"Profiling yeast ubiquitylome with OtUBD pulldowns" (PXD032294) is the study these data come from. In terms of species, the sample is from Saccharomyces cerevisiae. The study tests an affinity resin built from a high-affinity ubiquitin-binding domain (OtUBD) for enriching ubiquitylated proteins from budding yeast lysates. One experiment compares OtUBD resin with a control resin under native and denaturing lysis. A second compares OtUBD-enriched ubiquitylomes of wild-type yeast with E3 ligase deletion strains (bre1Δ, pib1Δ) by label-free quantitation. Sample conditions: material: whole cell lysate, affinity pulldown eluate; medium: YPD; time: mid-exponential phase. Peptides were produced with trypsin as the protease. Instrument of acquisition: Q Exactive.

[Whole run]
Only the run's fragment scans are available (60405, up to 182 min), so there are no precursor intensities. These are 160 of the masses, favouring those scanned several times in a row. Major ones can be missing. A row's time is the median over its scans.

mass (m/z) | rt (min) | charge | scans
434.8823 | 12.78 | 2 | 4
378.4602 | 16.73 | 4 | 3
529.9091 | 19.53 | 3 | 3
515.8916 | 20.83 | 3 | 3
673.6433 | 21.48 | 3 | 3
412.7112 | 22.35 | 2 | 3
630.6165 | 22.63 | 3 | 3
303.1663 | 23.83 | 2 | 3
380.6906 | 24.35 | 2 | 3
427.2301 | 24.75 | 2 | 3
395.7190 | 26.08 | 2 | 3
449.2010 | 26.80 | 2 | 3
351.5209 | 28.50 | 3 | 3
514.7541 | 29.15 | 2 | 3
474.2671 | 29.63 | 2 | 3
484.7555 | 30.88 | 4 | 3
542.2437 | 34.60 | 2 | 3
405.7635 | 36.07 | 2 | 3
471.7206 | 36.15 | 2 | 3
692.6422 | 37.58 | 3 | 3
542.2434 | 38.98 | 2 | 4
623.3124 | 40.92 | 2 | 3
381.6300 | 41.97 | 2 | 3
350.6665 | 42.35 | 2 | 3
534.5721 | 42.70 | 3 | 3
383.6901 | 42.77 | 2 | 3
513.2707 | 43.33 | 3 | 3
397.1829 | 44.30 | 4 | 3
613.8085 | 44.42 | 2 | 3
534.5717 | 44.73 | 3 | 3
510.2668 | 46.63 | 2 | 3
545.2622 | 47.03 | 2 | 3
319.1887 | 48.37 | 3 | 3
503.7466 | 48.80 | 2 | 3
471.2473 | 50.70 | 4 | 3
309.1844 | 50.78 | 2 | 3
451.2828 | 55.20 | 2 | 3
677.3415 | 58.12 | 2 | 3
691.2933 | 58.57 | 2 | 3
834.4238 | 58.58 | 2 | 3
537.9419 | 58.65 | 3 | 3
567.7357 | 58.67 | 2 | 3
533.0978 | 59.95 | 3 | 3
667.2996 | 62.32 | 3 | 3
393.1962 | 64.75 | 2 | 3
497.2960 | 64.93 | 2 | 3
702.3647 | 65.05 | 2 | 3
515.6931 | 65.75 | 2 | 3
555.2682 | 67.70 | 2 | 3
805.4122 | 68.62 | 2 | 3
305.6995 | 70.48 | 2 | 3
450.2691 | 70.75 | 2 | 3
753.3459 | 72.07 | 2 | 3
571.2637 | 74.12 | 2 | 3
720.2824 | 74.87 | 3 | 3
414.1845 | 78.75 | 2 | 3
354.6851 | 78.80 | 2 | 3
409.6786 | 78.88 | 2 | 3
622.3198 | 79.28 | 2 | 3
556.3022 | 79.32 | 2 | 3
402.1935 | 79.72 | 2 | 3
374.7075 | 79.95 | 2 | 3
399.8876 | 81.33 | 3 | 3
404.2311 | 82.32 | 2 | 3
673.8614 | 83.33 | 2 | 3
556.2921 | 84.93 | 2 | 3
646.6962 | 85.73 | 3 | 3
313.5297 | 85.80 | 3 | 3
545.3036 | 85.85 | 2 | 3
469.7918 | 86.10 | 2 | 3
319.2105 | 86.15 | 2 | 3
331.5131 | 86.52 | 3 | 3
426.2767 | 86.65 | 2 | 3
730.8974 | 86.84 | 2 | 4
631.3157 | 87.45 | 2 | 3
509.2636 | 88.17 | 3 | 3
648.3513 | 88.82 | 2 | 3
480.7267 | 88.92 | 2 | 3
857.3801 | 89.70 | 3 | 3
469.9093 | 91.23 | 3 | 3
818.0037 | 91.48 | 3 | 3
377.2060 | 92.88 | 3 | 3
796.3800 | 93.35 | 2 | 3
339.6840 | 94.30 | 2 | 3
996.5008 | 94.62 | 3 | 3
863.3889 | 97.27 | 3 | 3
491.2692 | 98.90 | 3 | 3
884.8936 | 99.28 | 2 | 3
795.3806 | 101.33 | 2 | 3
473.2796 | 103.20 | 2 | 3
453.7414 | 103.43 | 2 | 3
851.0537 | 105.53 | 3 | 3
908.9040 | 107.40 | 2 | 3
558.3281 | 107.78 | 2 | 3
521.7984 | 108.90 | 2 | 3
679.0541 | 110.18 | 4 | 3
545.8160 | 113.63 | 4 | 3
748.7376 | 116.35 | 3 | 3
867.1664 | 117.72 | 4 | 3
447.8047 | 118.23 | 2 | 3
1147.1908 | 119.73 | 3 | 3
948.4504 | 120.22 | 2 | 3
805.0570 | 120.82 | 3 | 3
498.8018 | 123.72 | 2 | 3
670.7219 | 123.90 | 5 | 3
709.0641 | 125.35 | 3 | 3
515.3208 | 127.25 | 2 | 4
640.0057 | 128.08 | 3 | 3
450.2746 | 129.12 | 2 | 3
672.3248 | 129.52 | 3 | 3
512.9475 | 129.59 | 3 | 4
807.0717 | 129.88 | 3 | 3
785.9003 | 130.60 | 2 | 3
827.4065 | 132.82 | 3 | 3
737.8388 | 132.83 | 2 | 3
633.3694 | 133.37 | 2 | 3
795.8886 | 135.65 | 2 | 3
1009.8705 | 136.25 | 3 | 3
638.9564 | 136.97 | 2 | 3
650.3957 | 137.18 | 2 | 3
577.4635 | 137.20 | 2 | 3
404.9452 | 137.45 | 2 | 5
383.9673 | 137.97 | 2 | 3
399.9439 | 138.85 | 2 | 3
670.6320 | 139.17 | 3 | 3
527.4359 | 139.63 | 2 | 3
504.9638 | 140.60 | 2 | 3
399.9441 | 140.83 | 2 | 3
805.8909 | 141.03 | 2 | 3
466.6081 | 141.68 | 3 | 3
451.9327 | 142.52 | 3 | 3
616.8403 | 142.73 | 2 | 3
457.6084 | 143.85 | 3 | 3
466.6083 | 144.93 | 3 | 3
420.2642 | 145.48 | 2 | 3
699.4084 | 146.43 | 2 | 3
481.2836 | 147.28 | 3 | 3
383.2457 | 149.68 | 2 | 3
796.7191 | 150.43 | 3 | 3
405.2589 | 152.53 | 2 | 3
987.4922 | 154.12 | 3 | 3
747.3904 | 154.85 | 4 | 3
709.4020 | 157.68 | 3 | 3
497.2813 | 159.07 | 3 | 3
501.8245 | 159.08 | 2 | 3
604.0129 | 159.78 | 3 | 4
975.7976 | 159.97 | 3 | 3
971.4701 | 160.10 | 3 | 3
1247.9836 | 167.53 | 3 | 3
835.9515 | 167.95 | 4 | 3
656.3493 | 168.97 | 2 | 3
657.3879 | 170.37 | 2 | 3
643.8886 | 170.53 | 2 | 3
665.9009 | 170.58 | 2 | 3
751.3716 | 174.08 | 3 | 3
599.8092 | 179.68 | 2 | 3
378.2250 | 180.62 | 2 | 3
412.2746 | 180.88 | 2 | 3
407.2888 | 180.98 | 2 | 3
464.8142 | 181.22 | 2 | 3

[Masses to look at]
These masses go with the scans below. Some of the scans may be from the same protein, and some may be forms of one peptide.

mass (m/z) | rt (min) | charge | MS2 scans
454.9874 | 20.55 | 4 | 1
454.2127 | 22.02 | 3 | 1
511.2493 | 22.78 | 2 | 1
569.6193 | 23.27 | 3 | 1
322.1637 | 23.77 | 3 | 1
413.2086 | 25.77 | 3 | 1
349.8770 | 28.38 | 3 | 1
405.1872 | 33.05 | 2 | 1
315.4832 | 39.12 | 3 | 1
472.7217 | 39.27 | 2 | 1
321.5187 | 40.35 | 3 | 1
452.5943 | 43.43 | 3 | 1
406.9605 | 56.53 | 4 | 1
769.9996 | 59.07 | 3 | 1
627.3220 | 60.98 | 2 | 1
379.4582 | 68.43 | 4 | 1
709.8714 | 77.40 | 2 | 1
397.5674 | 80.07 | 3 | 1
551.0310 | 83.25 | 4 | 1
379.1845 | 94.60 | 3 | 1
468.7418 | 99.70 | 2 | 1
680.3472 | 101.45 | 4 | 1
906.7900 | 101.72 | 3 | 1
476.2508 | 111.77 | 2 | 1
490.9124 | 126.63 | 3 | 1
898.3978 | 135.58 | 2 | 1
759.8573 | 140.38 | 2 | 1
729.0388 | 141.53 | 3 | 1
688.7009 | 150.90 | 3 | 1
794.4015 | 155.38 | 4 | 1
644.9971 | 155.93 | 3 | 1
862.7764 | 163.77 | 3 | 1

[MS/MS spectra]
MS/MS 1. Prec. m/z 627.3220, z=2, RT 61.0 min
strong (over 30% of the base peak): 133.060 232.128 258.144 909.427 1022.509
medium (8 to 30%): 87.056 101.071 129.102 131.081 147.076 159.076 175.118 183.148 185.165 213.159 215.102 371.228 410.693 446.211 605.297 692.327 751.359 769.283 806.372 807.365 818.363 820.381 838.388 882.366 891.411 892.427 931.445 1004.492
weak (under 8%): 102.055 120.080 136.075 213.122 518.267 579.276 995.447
Peak labels: 133.060 is y1 +N, 232.128 is y2 +V, 579.276 is b5, 751.359 is b7 +TA, 838.388 is b8 +S, 909.427 is b9 +A, 1022.509 is b10 +L, 215.102 is y2-NH3, 820.381 is b8-H2O, 410.693 is b8-H2O^2+, 891.411 is b9-H2O, 446.211 is b9-H2O^2+, 1004.492 is b10-H2O, 131.081 is int. SA-CO, 159.076 is int. SA, 185.165 is int. LV-CO, 213.159 is int. LV, 371.228 is int. SALV, 87.056 is immonium N, 102.055 is immonium E, 136.075 is immonium Y
Interpretation: KYESATASALVN
Conf.: 99%
Also possible: -
From: Small ribosomal subunit protein uS15 (RPS13, P05756)

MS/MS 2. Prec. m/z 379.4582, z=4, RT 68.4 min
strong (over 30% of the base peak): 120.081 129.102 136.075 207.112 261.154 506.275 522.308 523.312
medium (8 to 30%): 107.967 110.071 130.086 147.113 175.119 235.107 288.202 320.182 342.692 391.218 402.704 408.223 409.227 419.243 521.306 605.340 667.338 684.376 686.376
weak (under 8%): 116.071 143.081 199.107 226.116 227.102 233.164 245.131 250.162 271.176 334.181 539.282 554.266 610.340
Peak labels: 175.119 is y1 +R, 288.202 is y2 +I, 419.243 is y3 +M, 506.275 is y4 +S, 605.340 is y5 +V, 684.376 is b6, 342.692 is b6^2+, 391.218 is b7^2+ +P, 271.176 is y2-NH3, 245.131 is y4-NH3^2+, 334.181 is b6-NH3^2+
Interpretation: RKGDINPEVSMIR
Conf.: 99%
Also possible: -
From: DNA-directed RNA polymerase II subunit RPB2 (RPB2, P08518)

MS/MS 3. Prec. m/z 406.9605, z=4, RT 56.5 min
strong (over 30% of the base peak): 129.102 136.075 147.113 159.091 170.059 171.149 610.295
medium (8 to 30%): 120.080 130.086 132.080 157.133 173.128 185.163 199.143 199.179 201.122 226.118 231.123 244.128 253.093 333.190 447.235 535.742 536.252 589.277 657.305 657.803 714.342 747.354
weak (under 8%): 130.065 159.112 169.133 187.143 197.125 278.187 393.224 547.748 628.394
Peak labels: 147.113 is y1 +K, 333.190 is y2 +W, 447.235 is y3 +N, 610.295 is y4 +Y, 747.354 is y5 +H, 535.742 is y8^2+ +HDA, 657.305 is y10^2+ +DK, 199.143 is b2 +VV, 129.102 is y1-H2O, 130.086 is y1-NH3, 171.149 is a2, 244.128 is int. DK, 253.093 is int. HD, 136.075 is immonium Y, 159.091 is immonium W, 657.803 is y10^2+ isotope
Interpretation: VVLDKHDAHYNWK
Conf.: 99%
Also possible: -
From: Bud site selection protein 3 (BUD3, P25558)

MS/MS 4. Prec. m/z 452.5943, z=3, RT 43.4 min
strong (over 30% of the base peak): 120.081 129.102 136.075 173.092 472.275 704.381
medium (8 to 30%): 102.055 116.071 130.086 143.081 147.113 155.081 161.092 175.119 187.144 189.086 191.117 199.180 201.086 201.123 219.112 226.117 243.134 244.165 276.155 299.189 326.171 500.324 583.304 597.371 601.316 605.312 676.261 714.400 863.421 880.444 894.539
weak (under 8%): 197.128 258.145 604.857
Peak labels: 147.113 is y1 +K, 597.371 is y5, 299.189 is y5^2+, 894.539 is y8 +PLS, 604.857 is y11^2+ +ADK, 219.112 is b2 +FA, 129.102 is y1-H2O, 130.086 is y1-NH3, 191.117 is a2, 120.081 is immonium F
Interpretation: FADKPLSPPQKK
Conf.: 99%
Also possible: -
From: Elongation factor 1-gamma 1 (CAM1, P29547)

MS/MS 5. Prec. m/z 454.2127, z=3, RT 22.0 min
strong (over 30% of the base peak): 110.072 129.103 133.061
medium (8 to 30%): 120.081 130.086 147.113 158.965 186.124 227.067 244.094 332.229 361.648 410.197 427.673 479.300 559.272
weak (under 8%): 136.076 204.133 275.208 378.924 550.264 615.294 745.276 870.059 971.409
Peak labels: 147.113 is y1 +K, 275.208 is y2 +K, 332.229 is y3 +G, 479.300 is y4 +F, 559.272 is y9^2+, 244.094 is b2 +DQ, 745.276 is b6, 129.103 is y1-H2O, 130.086 is y1-NH3, 550.264 is y9-H2O^2+, 227.067 is b2-NH3, 186.124 is int. GK, 110.072 is immonium H, 120.081 is immonium F
Interpretation: DQDDRDHFGKK
Conf.: 99%
Also possible: -
From: DNA-directed RNA polymerase II subunit RPB2 (RPB2, P08518)

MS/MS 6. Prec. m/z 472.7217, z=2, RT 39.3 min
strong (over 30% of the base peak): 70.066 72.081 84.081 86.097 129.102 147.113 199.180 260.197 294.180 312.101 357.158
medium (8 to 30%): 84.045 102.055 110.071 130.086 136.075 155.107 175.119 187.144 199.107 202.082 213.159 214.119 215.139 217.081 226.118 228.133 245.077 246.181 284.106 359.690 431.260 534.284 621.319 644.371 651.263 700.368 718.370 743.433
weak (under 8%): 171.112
Peak labels: 147.113 is y1 +K, 294.180 is y2 +F, 700.368 is y5 +YKD, 245.077 is b2 +DE, 651.263 is b5 +YKD, 129.102 is y1-H2O, 130.086 is y1-NH3, 217.081 is a2, 84.045 is immonium E-H2O, 84.081 is immonium K-NH3, 102.055 is immonium E, 136.075 is immonium Y
Interpretation: DEYKDFK
Conf.: 85%
Also possible: -
From: Elongation factor 1-gamma 1 (CAM1, P29547)

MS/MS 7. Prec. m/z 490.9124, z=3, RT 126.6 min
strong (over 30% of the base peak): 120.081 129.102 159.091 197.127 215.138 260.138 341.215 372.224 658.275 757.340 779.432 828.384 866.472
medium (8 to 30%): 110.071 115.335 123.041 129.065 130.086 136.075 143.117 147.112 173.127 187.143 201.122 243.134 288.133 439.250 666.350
Peak labels: 147.112 is y1 +K, 372.224 is y4 +PGA, 658.275 is y6 +C(mmts)H, 757.340 is y7 +V, 828.384 is y8 +A, 243.134 is b2 +EI, 129.102 is y1-H2O, 130.086 is y1-NH3, 201.122 is y2-NH3, 439.250 is b4-H2O, 215.138 is a2, 129.065 is int. GA, 260.138 is int. TW-CO, 288.133 is int. TW, 110.071 is immonium H, 159.091 is immonium W
Interpretation: EILTWAVC(mmts)HPGAK
Conf.: 99%
Also possible: -
From: Phosphatidylglycerol phospholipase C (PGC1, Q08959)

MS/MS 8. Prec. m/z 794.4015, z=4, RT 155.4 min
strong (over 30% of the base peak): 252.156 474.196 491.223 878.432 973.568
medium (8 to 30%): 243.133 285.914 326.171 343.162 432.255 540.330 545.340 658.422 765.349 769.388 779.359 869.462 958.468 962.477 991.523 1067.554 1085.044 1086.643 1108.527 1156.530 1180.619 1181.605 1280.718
Peak labels: no ion series assigned
Interpretation: unassigned

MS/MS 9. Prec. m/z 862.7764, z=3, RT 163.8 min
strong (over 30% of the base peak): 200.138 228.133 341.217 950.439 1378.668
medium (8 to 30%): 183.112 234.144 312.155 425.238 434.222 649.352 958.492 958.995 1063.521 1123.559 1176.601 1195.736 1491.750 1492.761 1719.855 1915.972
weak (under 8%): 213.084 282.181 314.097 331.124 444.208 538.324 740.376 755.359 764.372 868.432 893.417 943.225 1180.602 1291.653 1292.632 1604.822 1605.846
Peak labels: 234.144 is y2 +SK, 434.222 is y4 +AE, 649.352 is y6 +SK, 764.372 is y7 +D, 893.417 is y8 +E, 950.439 is y9 +G, 1063.521 is y10 +L, 1176.601 is y11 +L, 1378.668 is y13 +SD, 1491.750 is y14 +L, 1604.822 is y15 +L, 1719.855 is y16 +D, 1915.972 is y18 +PV, 958.492 is y18^2+, 1123.559 is y21^2+ +SNE, 228.133 is b2 +NL, 341.217 is b3 +I, 200.138 is a2, 312.155 is int. PVD, 331.124 is int. SNE, 425.238 is int. PVDL, 444.208 is int. ISNE, 538.324 is int. PVDLL, 958.995 is y18^2+ isotope, 1492.761 is y14 isotope
Interpretation: NLISNEPVDLLSDLLGEDSKAESK
Conf.: 99%
Also possible: -
From: AP-1 complex subunit gamma-1 (APL4, Q12028)

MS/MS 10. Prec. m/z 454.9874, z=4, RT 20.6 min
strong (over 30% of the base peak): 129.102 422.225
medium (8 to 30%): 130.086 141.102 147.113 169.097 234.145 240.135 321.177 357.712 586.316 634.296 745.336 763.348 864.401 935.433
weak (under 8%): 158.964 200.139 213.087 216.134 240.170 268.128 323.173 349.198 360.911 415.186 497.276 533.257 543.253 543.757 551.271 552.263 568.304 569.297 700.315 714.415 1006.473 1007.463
Peak labels: 147.113 is y1 +K, 234.145 is y2 +S, 321.177 is y3 +S, 422.225 is y4 +T, 551.271 is y5 +E, 763.348 is y7 +ET(-h2o), 864.401 is y8 +T, 935.433 is y9 +A, 1006.473 is y10 +A, 552.263 is y11^2+ +P, 129.102 is b2^2+ +KK, 586.316 is b5 +EEA, 714.415 is b6 +K, 357.712 is b6^2+, 130.086 is y1-NH3, 216.134 is y2-H2O, 533.257 is y5-H2O, 745.336 is y7-H2O, 543.757 is y11-NH3^2+, 240.170 is b2-NH3, 497.276 is b4-H2O, 568.304 is b5-H2O, 569.297 is b5-NH3, 349.198 is b6-NH3^2+, 141.102 is int. PA-CO, 169.097 is int. PA, 200.139 is int. AK, 213.087 is int. ET(-h2o), 240.135 is int. PAA
Interpretation: KKEEAKPAATET(-h2o)ETSSK
Conf.: 80%
Also possible: -
From: Elongation factor 1-gamma 1 (CAM1, P29547), if the peptide is right

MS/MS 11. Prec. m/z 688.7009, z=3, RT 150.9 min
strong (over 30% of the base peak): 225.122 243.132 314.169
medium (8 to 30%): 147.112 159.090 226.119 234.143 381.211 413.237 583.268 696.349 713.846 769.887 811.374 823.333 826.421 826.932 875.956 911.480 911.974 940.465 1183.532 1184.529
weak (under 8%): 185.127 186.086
Peak labels: 147.112 is y1 +K, 234.143 is y2 +S, 381.211 is y3 +F, 583.268 is y5 +SD, 696.349 is y6 +I, 811.374 is y7 +D, 1183.532 is y10 +EDK, 769.887 is y13^2+ +LNK, 826.421 is y14^2+ +L, 875.956 is y15^2+ +V, 911.480 is y16^2+ +A, 243.132 is b2 +(ac)-SL, 314.169 is b3 +A, 413.237 is b4 +V, 225.122 is b2-H2O, 185.127 is int. LA, 911.974 is y16^2+ isotope, 1184.529 is y10 isotope
Interpretation: (ac)-SLAVLLNKEDKDISDFSK
Conf.: 99%
Also possible: -
From: Chromatin-remodeling ATPase INO80 (INO80, P53115)

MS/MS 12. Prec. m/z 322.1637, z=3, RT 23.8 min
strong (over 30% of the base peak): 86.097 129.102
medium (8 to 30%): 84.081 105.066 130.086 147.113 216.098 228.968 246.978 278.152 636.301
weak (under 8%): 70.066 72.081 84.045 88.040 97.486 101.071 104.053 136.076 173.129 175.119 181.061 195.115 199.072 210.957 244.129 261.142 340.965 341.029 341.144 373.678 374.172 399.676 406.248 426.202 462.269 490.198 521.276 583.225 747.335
Peak labels: 147.113 is y1 +K, 278.152 is y2 +M, 406.248 is y3 +K, 521.276 is y4 +D, 261.142 is y4^2+, 636.301 is y5 +D, 426.202 is y7^2+ +SQ, 129.102 is y1-H2O, 130.086 is y1-NH3, 195.115 is y3-NH3^2+, 747.335 is y6-NH3, 373.678 is y6-H2O^2+, 374.172 is y6-NH3^2+, 173.129 is a2, 216.098 is int. SQ, 244.129 is int. DK, 490.198 is int. DDKM, 84.045 is immonium Q-NH3, 84.081 is immonium K-NH3, 86.097 is immonium L/I, 88.040 is immonium D, 101.071 is immonium Q, 104.053 is immonium M
Interpretation: LSQDDKMK
Conf.: 99%
Also possible: -
From: Elongation factor 1-gamma 1 (CAM1, P29547)

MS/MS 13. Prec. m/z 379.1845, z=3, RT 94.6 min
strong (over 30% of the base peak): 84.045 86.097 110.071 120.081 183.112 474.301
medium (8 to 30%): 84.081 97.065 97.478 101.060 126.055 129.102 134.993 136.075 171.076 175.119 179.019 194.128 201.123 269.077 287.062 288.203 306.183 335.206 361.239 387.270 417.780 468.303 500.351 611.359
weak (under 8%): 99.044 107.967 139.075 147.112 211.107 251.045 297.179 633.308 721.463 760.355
Peak labels: 175.119 is y1 +R, 387.270 is y3 +LV, 474.301 is y4 +S, 611.359 is y5 +H, 306.183 is y5^2+, 760.355 is y6 +C(mmts), 297.179 is y5-H2O^2+, 211.107 is b2-H2O, 201.123 is a2, 287.062 is int. C(mmts)H, 84.045 is immonium E-H2O, 86.097 is immonium L/I, 110.071 is immonium H, 120.081 is immonium F
Interpretation: EVFC(mmts)HSLVR
Conf.: 99%
Also possible: -
From: Valine--tRNA ligase, mitochondrial (VAS1, P07806)

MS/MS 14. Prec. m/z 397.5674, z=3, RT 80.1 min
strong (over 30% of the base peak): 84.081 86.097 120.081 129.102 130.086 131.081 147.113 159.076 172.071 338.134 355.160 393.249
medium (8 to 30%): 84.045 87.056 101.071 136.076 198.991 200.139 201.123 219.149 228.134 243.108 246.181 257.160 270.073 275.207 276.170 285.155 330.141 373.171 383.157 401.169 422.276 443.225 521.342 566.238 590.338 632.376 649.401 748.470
Peak labels: 147.113 is y1 +K, 275.207 is y2 +K, 422.276 is y3 +F, 521.342 is y4 +V, 649.401 is y5 +Q, 748.470 is y6 +V, 159.076 is b2 +SA, 330.141 is b4 +GN, 443.225 is b5 +I, 129.102 is y1-H2O, 130.086 is y1-NH3, 632.376 is y5-NH3, 131.081 is a2, 172.071 is int. GN, 200.139 is int. NI-CO, 228.134 is int. NI, 243.108 is int. AGN, 276.170 is int. FK, 285.155 is int. GNI, 84.045 is immonium Q-NH3, 84.081 is immonium K-NH3, 86.097 is immonium L/I, 87.056 is immonium N, 101.071 is immonium Q, 120.081 is immonium F
Interpretation: SAGNIVQVFKK
Conf.: 99%
Also possible: -
From: DNA-directed RNA polymerase II subunit RPB2 (RPB2, P08518)

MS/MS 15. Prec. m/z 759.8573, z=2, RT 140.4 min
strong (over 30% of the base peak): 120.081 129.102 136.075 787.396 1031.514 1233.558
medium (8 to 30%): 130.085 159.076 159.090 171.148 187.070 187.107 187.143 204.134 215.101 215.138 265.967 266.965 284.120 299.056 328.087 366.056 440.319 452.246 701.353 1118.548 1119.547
Peak labels: 204.134 is y2 +GK, 452.246 is y4 +TF, 787.396 is y7 +SFT, 1031.514 is y9 +PF, 1118.548 is y10 +S, 1233.558 is y11 +D, 187.070 is b2 +AD, 129.102 is y1-H2O, 130.085 is y1-NH3, 187.107 is y2-NH3, 159.076 is a2, 215.101 is int. DV, 120.081 is immonium F, 1119.547 is y10 isotope
Interpretation: ADVDSPFSFTTFGK
Conf.: 99%
Also possible: -
From: Chromatin-remodeling ATPase INO80 (INO80, P53115)

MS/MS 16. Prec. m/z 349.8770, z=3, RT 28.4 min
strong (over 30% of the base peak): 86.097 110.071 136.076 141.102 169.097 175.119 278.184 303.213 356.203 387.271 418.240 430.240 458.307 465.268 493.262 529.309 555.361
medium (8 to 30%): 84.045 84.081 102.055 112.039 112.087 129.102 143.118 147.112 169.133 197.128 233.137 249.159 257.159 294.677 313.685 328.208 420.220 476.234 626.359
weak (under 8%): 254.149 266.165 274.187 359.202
Peak labels: 175.119 is y1 +R, 274.187 is y2 +V, 387.271 is y3 +I, 458.307 is y4 +A, 555.361 is y5 +P, 278.184 is y5^2+, 356.203 is b3 +RAQ, 493.262 is b4 +H, 257.159 is y2-NH3, 476.234 is b4-NH3, 328.208 is a3, 465.268 is a4, 141.102 is int. PA-CO, 169.097 is int. PA, 84.045 is immonium Q-NH3, 86.097 is immonium L/I, 110.071 is immonium H, 112.087 is immonium R-NH3
Interpretation: RAQHPAIVR
Conf.: 99%
Also possible: -
From: Elongation factor 1-gamma 1 (CAM1, P29547)

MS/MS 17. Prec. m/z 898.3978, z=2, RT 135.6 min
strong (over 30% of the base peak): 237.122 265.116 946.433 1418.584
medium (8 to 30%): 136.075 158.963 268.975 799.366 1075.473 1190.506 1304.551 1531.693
Peak labels: 799.366 is y6, 946.433 is y7 +F, 1075.473 is y8 +E, 1190.506 is y9 +D, 1304.551 is y10 +N, 1418.584 is y11 +N, 265.116 is b2 +TY, 237.122 is a2, 136.075 is immonium Y
Interpretation: TYLNNDEFSNEFFR
Conf.: 99%
Also possible: -
From: Ataxin-10 homolog (CTR86, P25355)

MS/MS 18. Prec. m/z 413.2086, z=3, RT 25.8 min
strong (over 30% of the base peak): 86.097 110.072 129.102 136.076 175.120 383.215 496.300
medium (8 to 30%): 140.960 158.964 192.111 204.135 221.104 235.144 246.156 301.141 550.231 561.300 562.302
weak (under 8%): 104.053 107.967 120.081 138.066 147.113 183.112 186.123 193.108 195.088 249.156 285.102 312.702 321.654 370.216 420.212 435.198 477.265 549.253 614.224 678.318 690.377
Peak labels: 175.120 is y1 +R, 246.156 is y2 +A, 383.215 is y3 +H, 192.111 is y3^2+, 496.300 is y4 +I, 312.702 is y5^2+ +K, 370.216 is y6^2+ +D, 477.265 is y8^2+ +VD, 285.102 is b2 +HM(ox), 614.224 is b5 +VDD, 221.104 is b2-CH4SO, 435.198 is b4-CH4SO, 550.231 is b5-CH4SO, 678.318 is b6-CH4SO, 86.097 is immonium L/I, 104.053 is immonium M, 110.072 is immonium H
Interpretation: HM(ox)VDDKIHAR
Conf.: 99%
Also possible: -
From: DNA-directed RNA polymerase II subunit RPB2 (RPB2, P08518)

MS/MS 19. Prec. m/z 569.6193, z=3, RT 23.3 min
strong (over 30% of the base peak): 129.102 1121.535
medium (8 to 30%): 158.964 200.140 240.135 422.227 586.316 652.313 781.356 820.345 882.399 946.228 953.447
Peak labels: 422.227 is y4, 652.313 is y6 +TE, 781.356 is y7 +E, 882.399 is y8 +T, 953.447 is y9 +A, 1121.535 is y11 +PA, 586.316 is b5, 129.102 is y1-H2O, 240.135 is b2-H2O, 200.140 is int. AK
Interpretation: KEEAKPAATETETSSK
Conf.: 90%
Also possible: -
From: Elongation factor 1-gamma 1 (CAM1, P29547)

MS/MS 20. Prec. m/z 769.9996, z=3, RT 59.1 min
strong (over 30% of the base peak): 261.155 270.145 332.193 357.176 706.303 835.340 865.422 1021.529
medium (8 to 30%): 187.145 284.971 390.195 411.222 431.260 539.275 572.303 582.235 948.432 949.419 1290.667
Peak labels: 390.195 is y3 +NEK, 706.303 is y6 +SDN, 835.340 is y7 +E, 948.432 is y8 +L, 357.176 is b3 +QID
Interpretation: QIDGASSPSSNEDALESDNNEK at M+1
Conf.: 60%
Also possible: -
From: Polyamine transporter 3 (TPO3, Q06451), if the peptide is right

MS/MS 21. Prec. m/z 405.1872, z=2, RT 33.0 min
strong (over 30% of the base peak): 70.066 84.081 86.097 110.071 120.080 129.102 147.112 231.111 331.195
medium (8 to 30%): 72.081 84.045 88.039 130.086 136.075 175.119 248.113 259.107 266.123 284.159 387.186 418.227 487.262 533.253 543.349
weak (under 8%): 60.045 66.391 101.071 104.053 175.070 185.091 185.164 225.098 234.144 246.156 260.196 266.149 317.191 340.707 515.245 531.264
Peak labels: 147.112 is y1 +K, 234.144 is y2 +S, 331.195 is y3 +P, 418.227 is y4 +S, 533.253 is y5 +D, 129.102 is y1-H2O, 130.086 is y1-NH3, 515.245 is y5-H2O, 259.107 is b2-H2O, 60.045 is immonium S, 70.066 is immonium P, 84.045 is immonium E-H2O, 84.081 is immonium K-NH3, 88.039 is immonium D, 120.080 is immonium F
Interpretation: EFDSPSK
Conf.: 95%
Also possible: -
From: Bile pigment transporter 1 (BPT1, P14772)

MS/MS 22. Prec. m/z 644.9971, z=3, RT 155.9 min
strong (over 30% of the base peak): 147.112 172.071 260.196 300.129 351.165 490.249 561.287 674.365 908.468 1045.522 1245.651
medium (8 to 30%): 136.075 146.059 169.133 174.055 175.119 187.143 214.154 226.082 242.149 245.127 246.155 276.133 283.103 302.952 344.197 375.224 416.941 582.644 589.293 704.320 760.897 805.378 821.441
Peak labels: 147.112 is y1 +K, 260.196 is y2 +L, 375.224 is y3 +D, 490.249 is y4 +N(deam), 561.287 is y5 +A, 674.365 is y6 +L, 821.441 is y7 +F, 908.468 is y8 +S, 1045.522 is y9 +H, 1245.651 is y11 +SL, 760.897 is y13^2+ +FQ, 172.071 is b2 +GN, 300.129 is b3 +Q, 283.103 is b3-NH3, 214.154 is int. QI-CO, 242.149 is int. QI, 276.133 is int. FQ
Interpretation: GNQIFQSLHSFLAN(deam)DLK
Conf.: 99%
Also possible: -
From: UPF0674 endoplasmic reticulum membrane protein YNR021W (YNR021W, P53723)

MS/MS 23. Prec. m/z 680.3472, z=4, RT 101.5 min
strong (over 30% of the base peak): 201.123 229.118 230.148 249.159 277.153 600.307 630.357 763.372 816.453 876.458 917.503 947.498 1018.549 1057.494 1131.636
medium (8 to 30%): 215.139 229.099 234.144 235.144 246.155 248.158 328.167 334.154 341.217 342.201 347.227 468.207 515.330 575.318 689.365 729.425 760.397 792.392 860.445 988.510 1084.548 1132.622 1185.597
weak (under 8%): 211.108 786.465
Peak labels: 246.155 is y2 +AR, 600.307 is y5 +PQE, 763.372 is y6 +Y, 876.458 is y7 +L, 947.498 is y8 +A, 1084.548 is y9 +H, 1185.597 is y10 +T, 1057.494 is y19^2+, 277.153 is b2 +IY, 249.159 is a2, 328.167 is int. PMV
Interpretation: IYVTKPMVNESDGVTHALYPQEAR
Conf.: 90%
Also possible: -
From: DNA-directed RNA polymerase II subunit RPB2 (RPB2, P08518)
Likely co-fragmented peptide: EVITTSVDQVIR, charge 2, m/z 680.38; its peaks: 229.118 is b2, 342.201 is b3, 515.330 is y4, 630.357 is y5, 729.425 is y6, 816.453 is y7, 917.503 is y8, 1018.549 is y9, 1131.636 is y10

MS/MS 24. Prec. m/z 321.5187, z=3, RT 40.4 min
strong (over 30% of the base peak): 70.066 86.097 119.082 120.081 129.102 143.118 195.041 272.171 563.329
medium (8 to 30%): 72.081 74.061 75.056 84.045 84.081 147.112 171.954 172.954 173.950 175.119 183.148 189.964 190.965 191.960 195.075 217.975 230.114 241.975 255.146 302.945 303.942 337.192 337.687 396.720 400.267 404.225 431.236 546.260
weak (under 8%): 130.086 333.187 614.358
Peak labels: 175.119 is y1 +R, 272.171 is y2 +P, 400.267 is y3 +K, 563.329 is y4 +Y, 396.720 is y6^2+ +TQ, 255.146 is y2-NH3, 337.687 is y5-NH3^2+, 546.260 is b5-NH3, 143.118 is a2, 230.114 is int. TQ, 70.066 is immonium P, 74.061 is immonium T, 84.045 is immonium Q-NH3, 84.081 is immonium K-NH3, 86.097 is immonium L/I
Interpretation: GITQYKPR
Conf.: 99%
Also possible: -
From: 5'-3' exoribonuclease 2 (RAT1, Q02792)

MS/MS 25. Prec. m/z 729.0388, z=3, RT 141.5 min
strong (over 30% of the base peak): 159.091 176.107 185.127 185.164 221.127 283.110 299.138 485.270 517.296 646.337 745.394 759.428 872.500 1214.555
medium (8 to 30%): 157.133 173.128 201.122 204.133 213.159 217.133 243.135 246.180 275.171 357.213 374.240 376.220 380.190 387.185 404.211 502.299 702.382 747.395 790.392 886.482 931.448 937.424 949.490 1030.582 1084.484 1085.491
Peak labels: 404.211 is y3 +QEK, 517.296 is y4 +I, 646.337 is y5 +E, 759.428 is y6 +I, 872.500 is y7 +L, 1030.582 is y9 +SA, 1084.484 is b9, 387.185 is y3-NH3, 745.394 is y13-H2O^2+, 221.127 is a2, 1085.491 is b9 isotope
Interpretation: FTQSDVYKDASALIEIQEK
Conf.: 90%
Also possible: -
From: Protein SST2 (SST2, P11972)

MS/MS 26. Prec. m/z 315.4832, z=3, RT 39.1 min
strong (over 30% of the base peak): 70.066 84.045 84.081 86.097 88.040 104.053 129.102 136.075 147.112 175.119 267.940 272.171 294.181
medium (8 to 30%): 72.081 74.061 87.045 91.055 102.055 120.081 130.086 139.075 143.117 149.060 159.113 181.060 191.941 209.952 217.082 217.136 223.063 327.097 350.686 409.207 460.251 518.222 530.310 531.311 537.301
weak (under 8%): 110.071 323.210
Peak labels: 147.112 is y1 +K, 74.061 is y1^2+, 294.181 is y2 +F, 409.207 is y3 +D, 537.301 is y4 +K, 350.686 is y5^2+ +Y, 129.102 is y1-H2O, 130.086 is y1-NH3, 518.222 is b4-H2O, 88.040 is a1, 217.082 is a2, 84.045 is immonium E-H2O, 84.081 is immonium K-NH3, 102.055 is immonium E, 120.081 is immonium F, 136.075 is immonium Y
Interpretation: DEYKDFK
Conf.: 99%
Also possible: -
From: Elongation factor 1-gamma 1 (CAM1, P29547)

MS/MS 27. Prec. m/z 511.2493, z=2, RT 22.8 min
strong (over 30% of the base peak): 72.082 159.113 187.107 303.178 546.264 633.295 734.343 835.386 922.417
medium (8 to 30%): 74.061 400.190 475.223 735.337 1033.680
Peak labels: 303.178 is y2 +QR, 475.223 is y4 +GD, 546.264 is y5 +A, 633.295 is y6 +S, 734.343 is y7 +T, 835.386 is y8 +T, 922.417 is y9 +S, 187.107 is b2 +VS, 400.190 is y3-H2O, 159.113 is a2, 72.082 is immonium V, 74.061 is immonium T
Interpretation: VSTTSAGDQR
Conf.: 99%
Also possible: -
From: Bud site selection protein 3 (BUD3, P25558)

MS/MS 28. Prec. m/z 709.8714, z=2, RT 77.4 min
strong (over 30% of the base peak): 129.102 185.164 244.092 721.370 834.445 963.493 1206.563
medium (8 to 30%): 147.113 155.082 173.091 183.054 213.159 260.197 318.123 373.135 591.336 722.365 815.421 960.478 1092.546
Peak labels: 147.113 is y1 +K, 721.370 is y7, 834.445 is y8 +I, 963.493 is y9 +E, 1092.546 is y10 +E, 1206.563 is y11 +N, 213.159 is b2 +VL, 129.102 is y1-H2O, 185.164 is a2, 244.092 is int. NE, 373.135 is int. NEE
Interpretation: VLNEEIN(deam)GLSTTK
Conf.: 85%
Also possible: -
From: Bud site selection protein 3 (BUD3, P25558)

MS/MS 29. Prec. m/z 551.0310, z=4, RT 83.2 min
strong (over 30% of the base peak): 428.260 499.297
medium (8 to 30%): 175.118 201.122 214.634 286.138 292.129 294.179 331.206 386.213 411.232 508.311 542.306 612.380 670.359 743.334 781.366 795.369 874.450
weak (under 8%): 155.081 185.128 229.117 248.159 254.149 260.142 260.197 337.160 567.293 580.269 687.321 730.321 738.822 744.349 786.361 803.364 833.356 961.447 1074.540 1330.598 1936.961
Peak labels: 175.118 is y1 +R, 331.206 is y3 +GV, 428.260 is y4 +P, 214.634 is y4^2+, 499.297 is y5 +A, 612.380 is y6 +I, 874.450 is y16^2+, 260.142 is b2 +MK, 833.356 is b7, 961.447 is b8 +K, 1074.540 is b9 +L, 738.822 is b13^2+, 795.369 is b14^2+ +L, 411.232 is y4-NH3, 786.361 is b14-H2O^2+, 155.081 is int. PG, 185.128 is int. IA, 201.122 is int. LD-CO, 229.117 is int. LD, 254.149 is int. PGV, 286.138 is int. DGL
Interpretation: MKHGTYDKLDDDGLIAPGVR
Conf.: 99%
Also possible: -
From: DNA-directed RNA polymerase II subunit RPB2 (RPB2, P08518)

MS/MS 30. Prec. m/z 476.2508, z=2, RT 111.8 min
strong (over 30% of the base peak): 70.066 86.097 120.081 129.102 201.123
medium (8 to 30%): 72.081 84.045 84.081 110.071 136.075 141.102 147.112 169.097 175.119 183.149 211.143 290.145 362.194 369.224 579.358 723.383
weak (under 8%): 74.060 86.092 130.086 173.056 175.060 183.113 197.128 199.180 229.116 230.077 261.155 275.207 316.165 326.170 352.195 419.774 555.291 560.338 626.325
Peak labels: 147.112 is y1 +K, 261.155 is y2 +N, 555.291 is y4 +FF, 626.325 is y5 +A, 723.383 is y6 +P, 362.194 is y6^2+, 229.116 is b2 +DI, 326.170 is b3 +P, 129.102 is y1-H2O, 130.086 is y1-NH3, 201.123 is a2, 141.102 is int. PA-CO, 169.097 is int. PA, 183.149 is int. IP-CO, 211.143 is int. IP, 316.165 is int. PAF, 70.066 is immonium P, 84.081 is immonium K-NH3, 86.097 is immonium L/I, 120.081 is immonium F
Interpretation: DIPAFFNK
Conf.: 98%
Also possible: -
From: Ataxin-10 homolog (CTR86, P25355)

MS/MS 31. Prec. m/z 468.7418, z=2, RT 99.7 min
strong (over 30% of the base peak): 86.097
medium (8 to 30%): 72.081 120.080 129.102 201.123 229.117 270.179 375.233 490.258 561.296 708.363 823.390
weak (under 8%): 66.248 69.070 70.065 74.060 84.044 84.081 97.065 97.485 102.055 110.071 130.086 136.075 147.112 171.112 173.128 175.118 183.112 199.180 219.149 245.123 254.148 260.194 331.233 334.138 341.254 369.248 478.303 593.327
Peak labels: 175.118 is y1 +R, 375.233 is y3 +LS, 490.258 is y4 +D, 561.296 is y5 +A, 708.363 is y6 +F, 823.390 is y7 +D, 229.117 is b2 +ID, 245.123 is y2-NH3, 201.123 is a2, 334.138 is int. DFA, 86.097 is immonium L/I, 120.080 is immonium F
Interpretation: IDFADLSR
Conf.: 99%
Also possible: -
From: Bud site selection protein 3 (BUD3, P25558)

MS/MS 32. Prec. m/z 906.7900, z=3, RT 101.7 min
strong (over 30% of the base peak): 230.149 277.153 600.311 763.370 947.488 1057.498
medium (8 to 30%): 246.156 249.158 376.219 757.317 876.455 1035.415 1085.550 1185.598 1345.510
Same neutral mass as scan 23, at another charge and at about the same time. Recurring here: scan 23's b2, y2, y5, y6, y7, y8, y10 and y19^2+.
Peak labels: 246.156 is y2 +AR, 600.311 is y5 +PQE, 763.370 is y6 +Y, 876.455 is y7 +L, 947.488 is y8 +A, 1185.598 is y10 +TH, 1057.498 is y19^2+, 277.153 is b2 +IY, 376.219 is b3 +V, 249.158 is a2, 230.149 is int. TK
Interpretation: IYVTKPMVNESDGVTHALYPQEAR
Conf.: 90%
Also possible: -
From: DNA-directed RNA polymerase II subunit RPB2 (RPB2, P08518)

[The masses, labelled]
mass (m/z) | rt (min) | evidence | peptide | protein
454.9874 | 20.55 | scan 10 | KKEEAKPAATET(-h2o)ETSSK (uncertain) | CAM1, if the peptide is right
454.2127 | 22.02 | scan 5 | DQDDRDHFGKK | RPB2
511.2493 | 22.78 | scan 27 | VSTTSAGDQR | BUD3
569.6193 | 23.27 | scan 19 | KEEAKPAATETETSSK | CAM1
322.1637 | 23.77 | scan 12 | LSQDDKMK | CAM1
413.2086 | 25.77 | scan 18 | HM(ox)VDDKIHAR | RPB2
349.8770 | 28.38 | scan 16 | RAQHPAIVR | CAM1
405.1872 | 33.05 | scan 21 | EFDSPSK | BPT1
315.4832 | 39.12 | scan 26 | DEYKDFK | CAM1
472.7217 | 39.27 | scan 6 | DEYKDFK | CAM1
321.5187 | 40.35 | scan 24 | GITQYKPR | RAT1
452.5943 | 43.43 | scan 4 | FADKPLSPPQKK | CAM1
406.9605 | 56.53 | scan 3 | VVLDKHDAHYNWK | BUD3
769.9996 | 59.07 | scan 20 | QIDGASSPSSNEDALESDNNEK at M+1 (uncertain) | TPO3, if the peptide is right
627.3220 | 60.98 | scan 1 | KYESATASALVN | RPS13
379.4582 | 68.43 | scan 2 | RKGDINPEVSMIR | RPB2
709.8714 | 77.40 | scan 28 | VLNEEIN(deam)GLSTTK | BUD3
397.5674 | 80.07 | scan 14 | SAGNIVQVFKK | RPB2
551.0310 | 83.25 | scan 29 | MKHGTYDKLDDDGLIAPGVR | RPB2
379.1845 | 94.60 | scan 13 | EVFC(mmts)HSLVR | VAS1
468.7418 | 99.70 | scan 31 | IDFADLSR | BUD3
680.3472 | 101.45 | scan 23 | IYVTKPMVNESDGVTHALYPQEAR | RPB2
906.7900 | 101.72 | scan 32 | IYVTKPMVNESDGVTHALYPQEAR | RPB2
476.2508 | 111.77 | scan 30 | DIPAFFNK | CTR86
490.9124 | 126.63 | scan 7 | EILTWAVC(mmts)HPGAK | PGC1
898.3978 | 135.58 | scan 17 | TYLNNDEFSNEFFR | CTR86
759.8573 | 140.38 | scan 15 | ADVDSPFSFTTFGK | INO80
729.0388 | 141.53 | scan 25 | FTQSDVYKDASALIEIQEK | SST2
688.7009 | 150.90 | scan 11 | (ac)-SLAVLLNKEDKDISDFSK | INO80
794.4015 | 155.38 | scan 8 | unknown | -
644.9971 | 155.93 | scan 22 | GNQIFQSLHSFLAN(deam)DLK | YNR021W
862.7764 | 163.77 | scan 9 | NLISNEPVDLLSDLLGEDSKAESK | APL4

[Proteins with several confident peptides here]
- Scans 2, 5, 14, 18, 23, 29 and 32: 6 peptides of DNA-directed RNA polymerase II subunit RPB2 (RPB2, P08518). These scans cover residues 95-118, 218-228, 394-404, 605-617, 885-904 and 1097-1106 of its 1224 residues.
- Scans 3, 27, 28 and 31: 4 peptides of Bud site selection protein 3 (BUD3, P25558). These scans cover residues 295-307, 1049-1058, 1238-1250 and 1553-1560 of its 1636 residues.
- Scans 4, 6, 12, 16, 19 and 26: 5 peptides of Elongation factor 1-gamma 1 (CAM1, P29547). These scans cover residues 73-80, 182-190, 203-221 and 237-252 of its 415 residues. Scan 10 may belong here too.
- Scans 11 and 15: 2 peptides of Chromatin-remodeling ATPase INO80 (INO80, P53115). These scans cover residues 2-19 and 1020-1033 of its 1489 residues.
- Scans 17 and 30: 2 peptides of Ataxin-10 homolog (CTR86, P25355). These scans cover residues 194-207 and 331-338 of its 563 residues.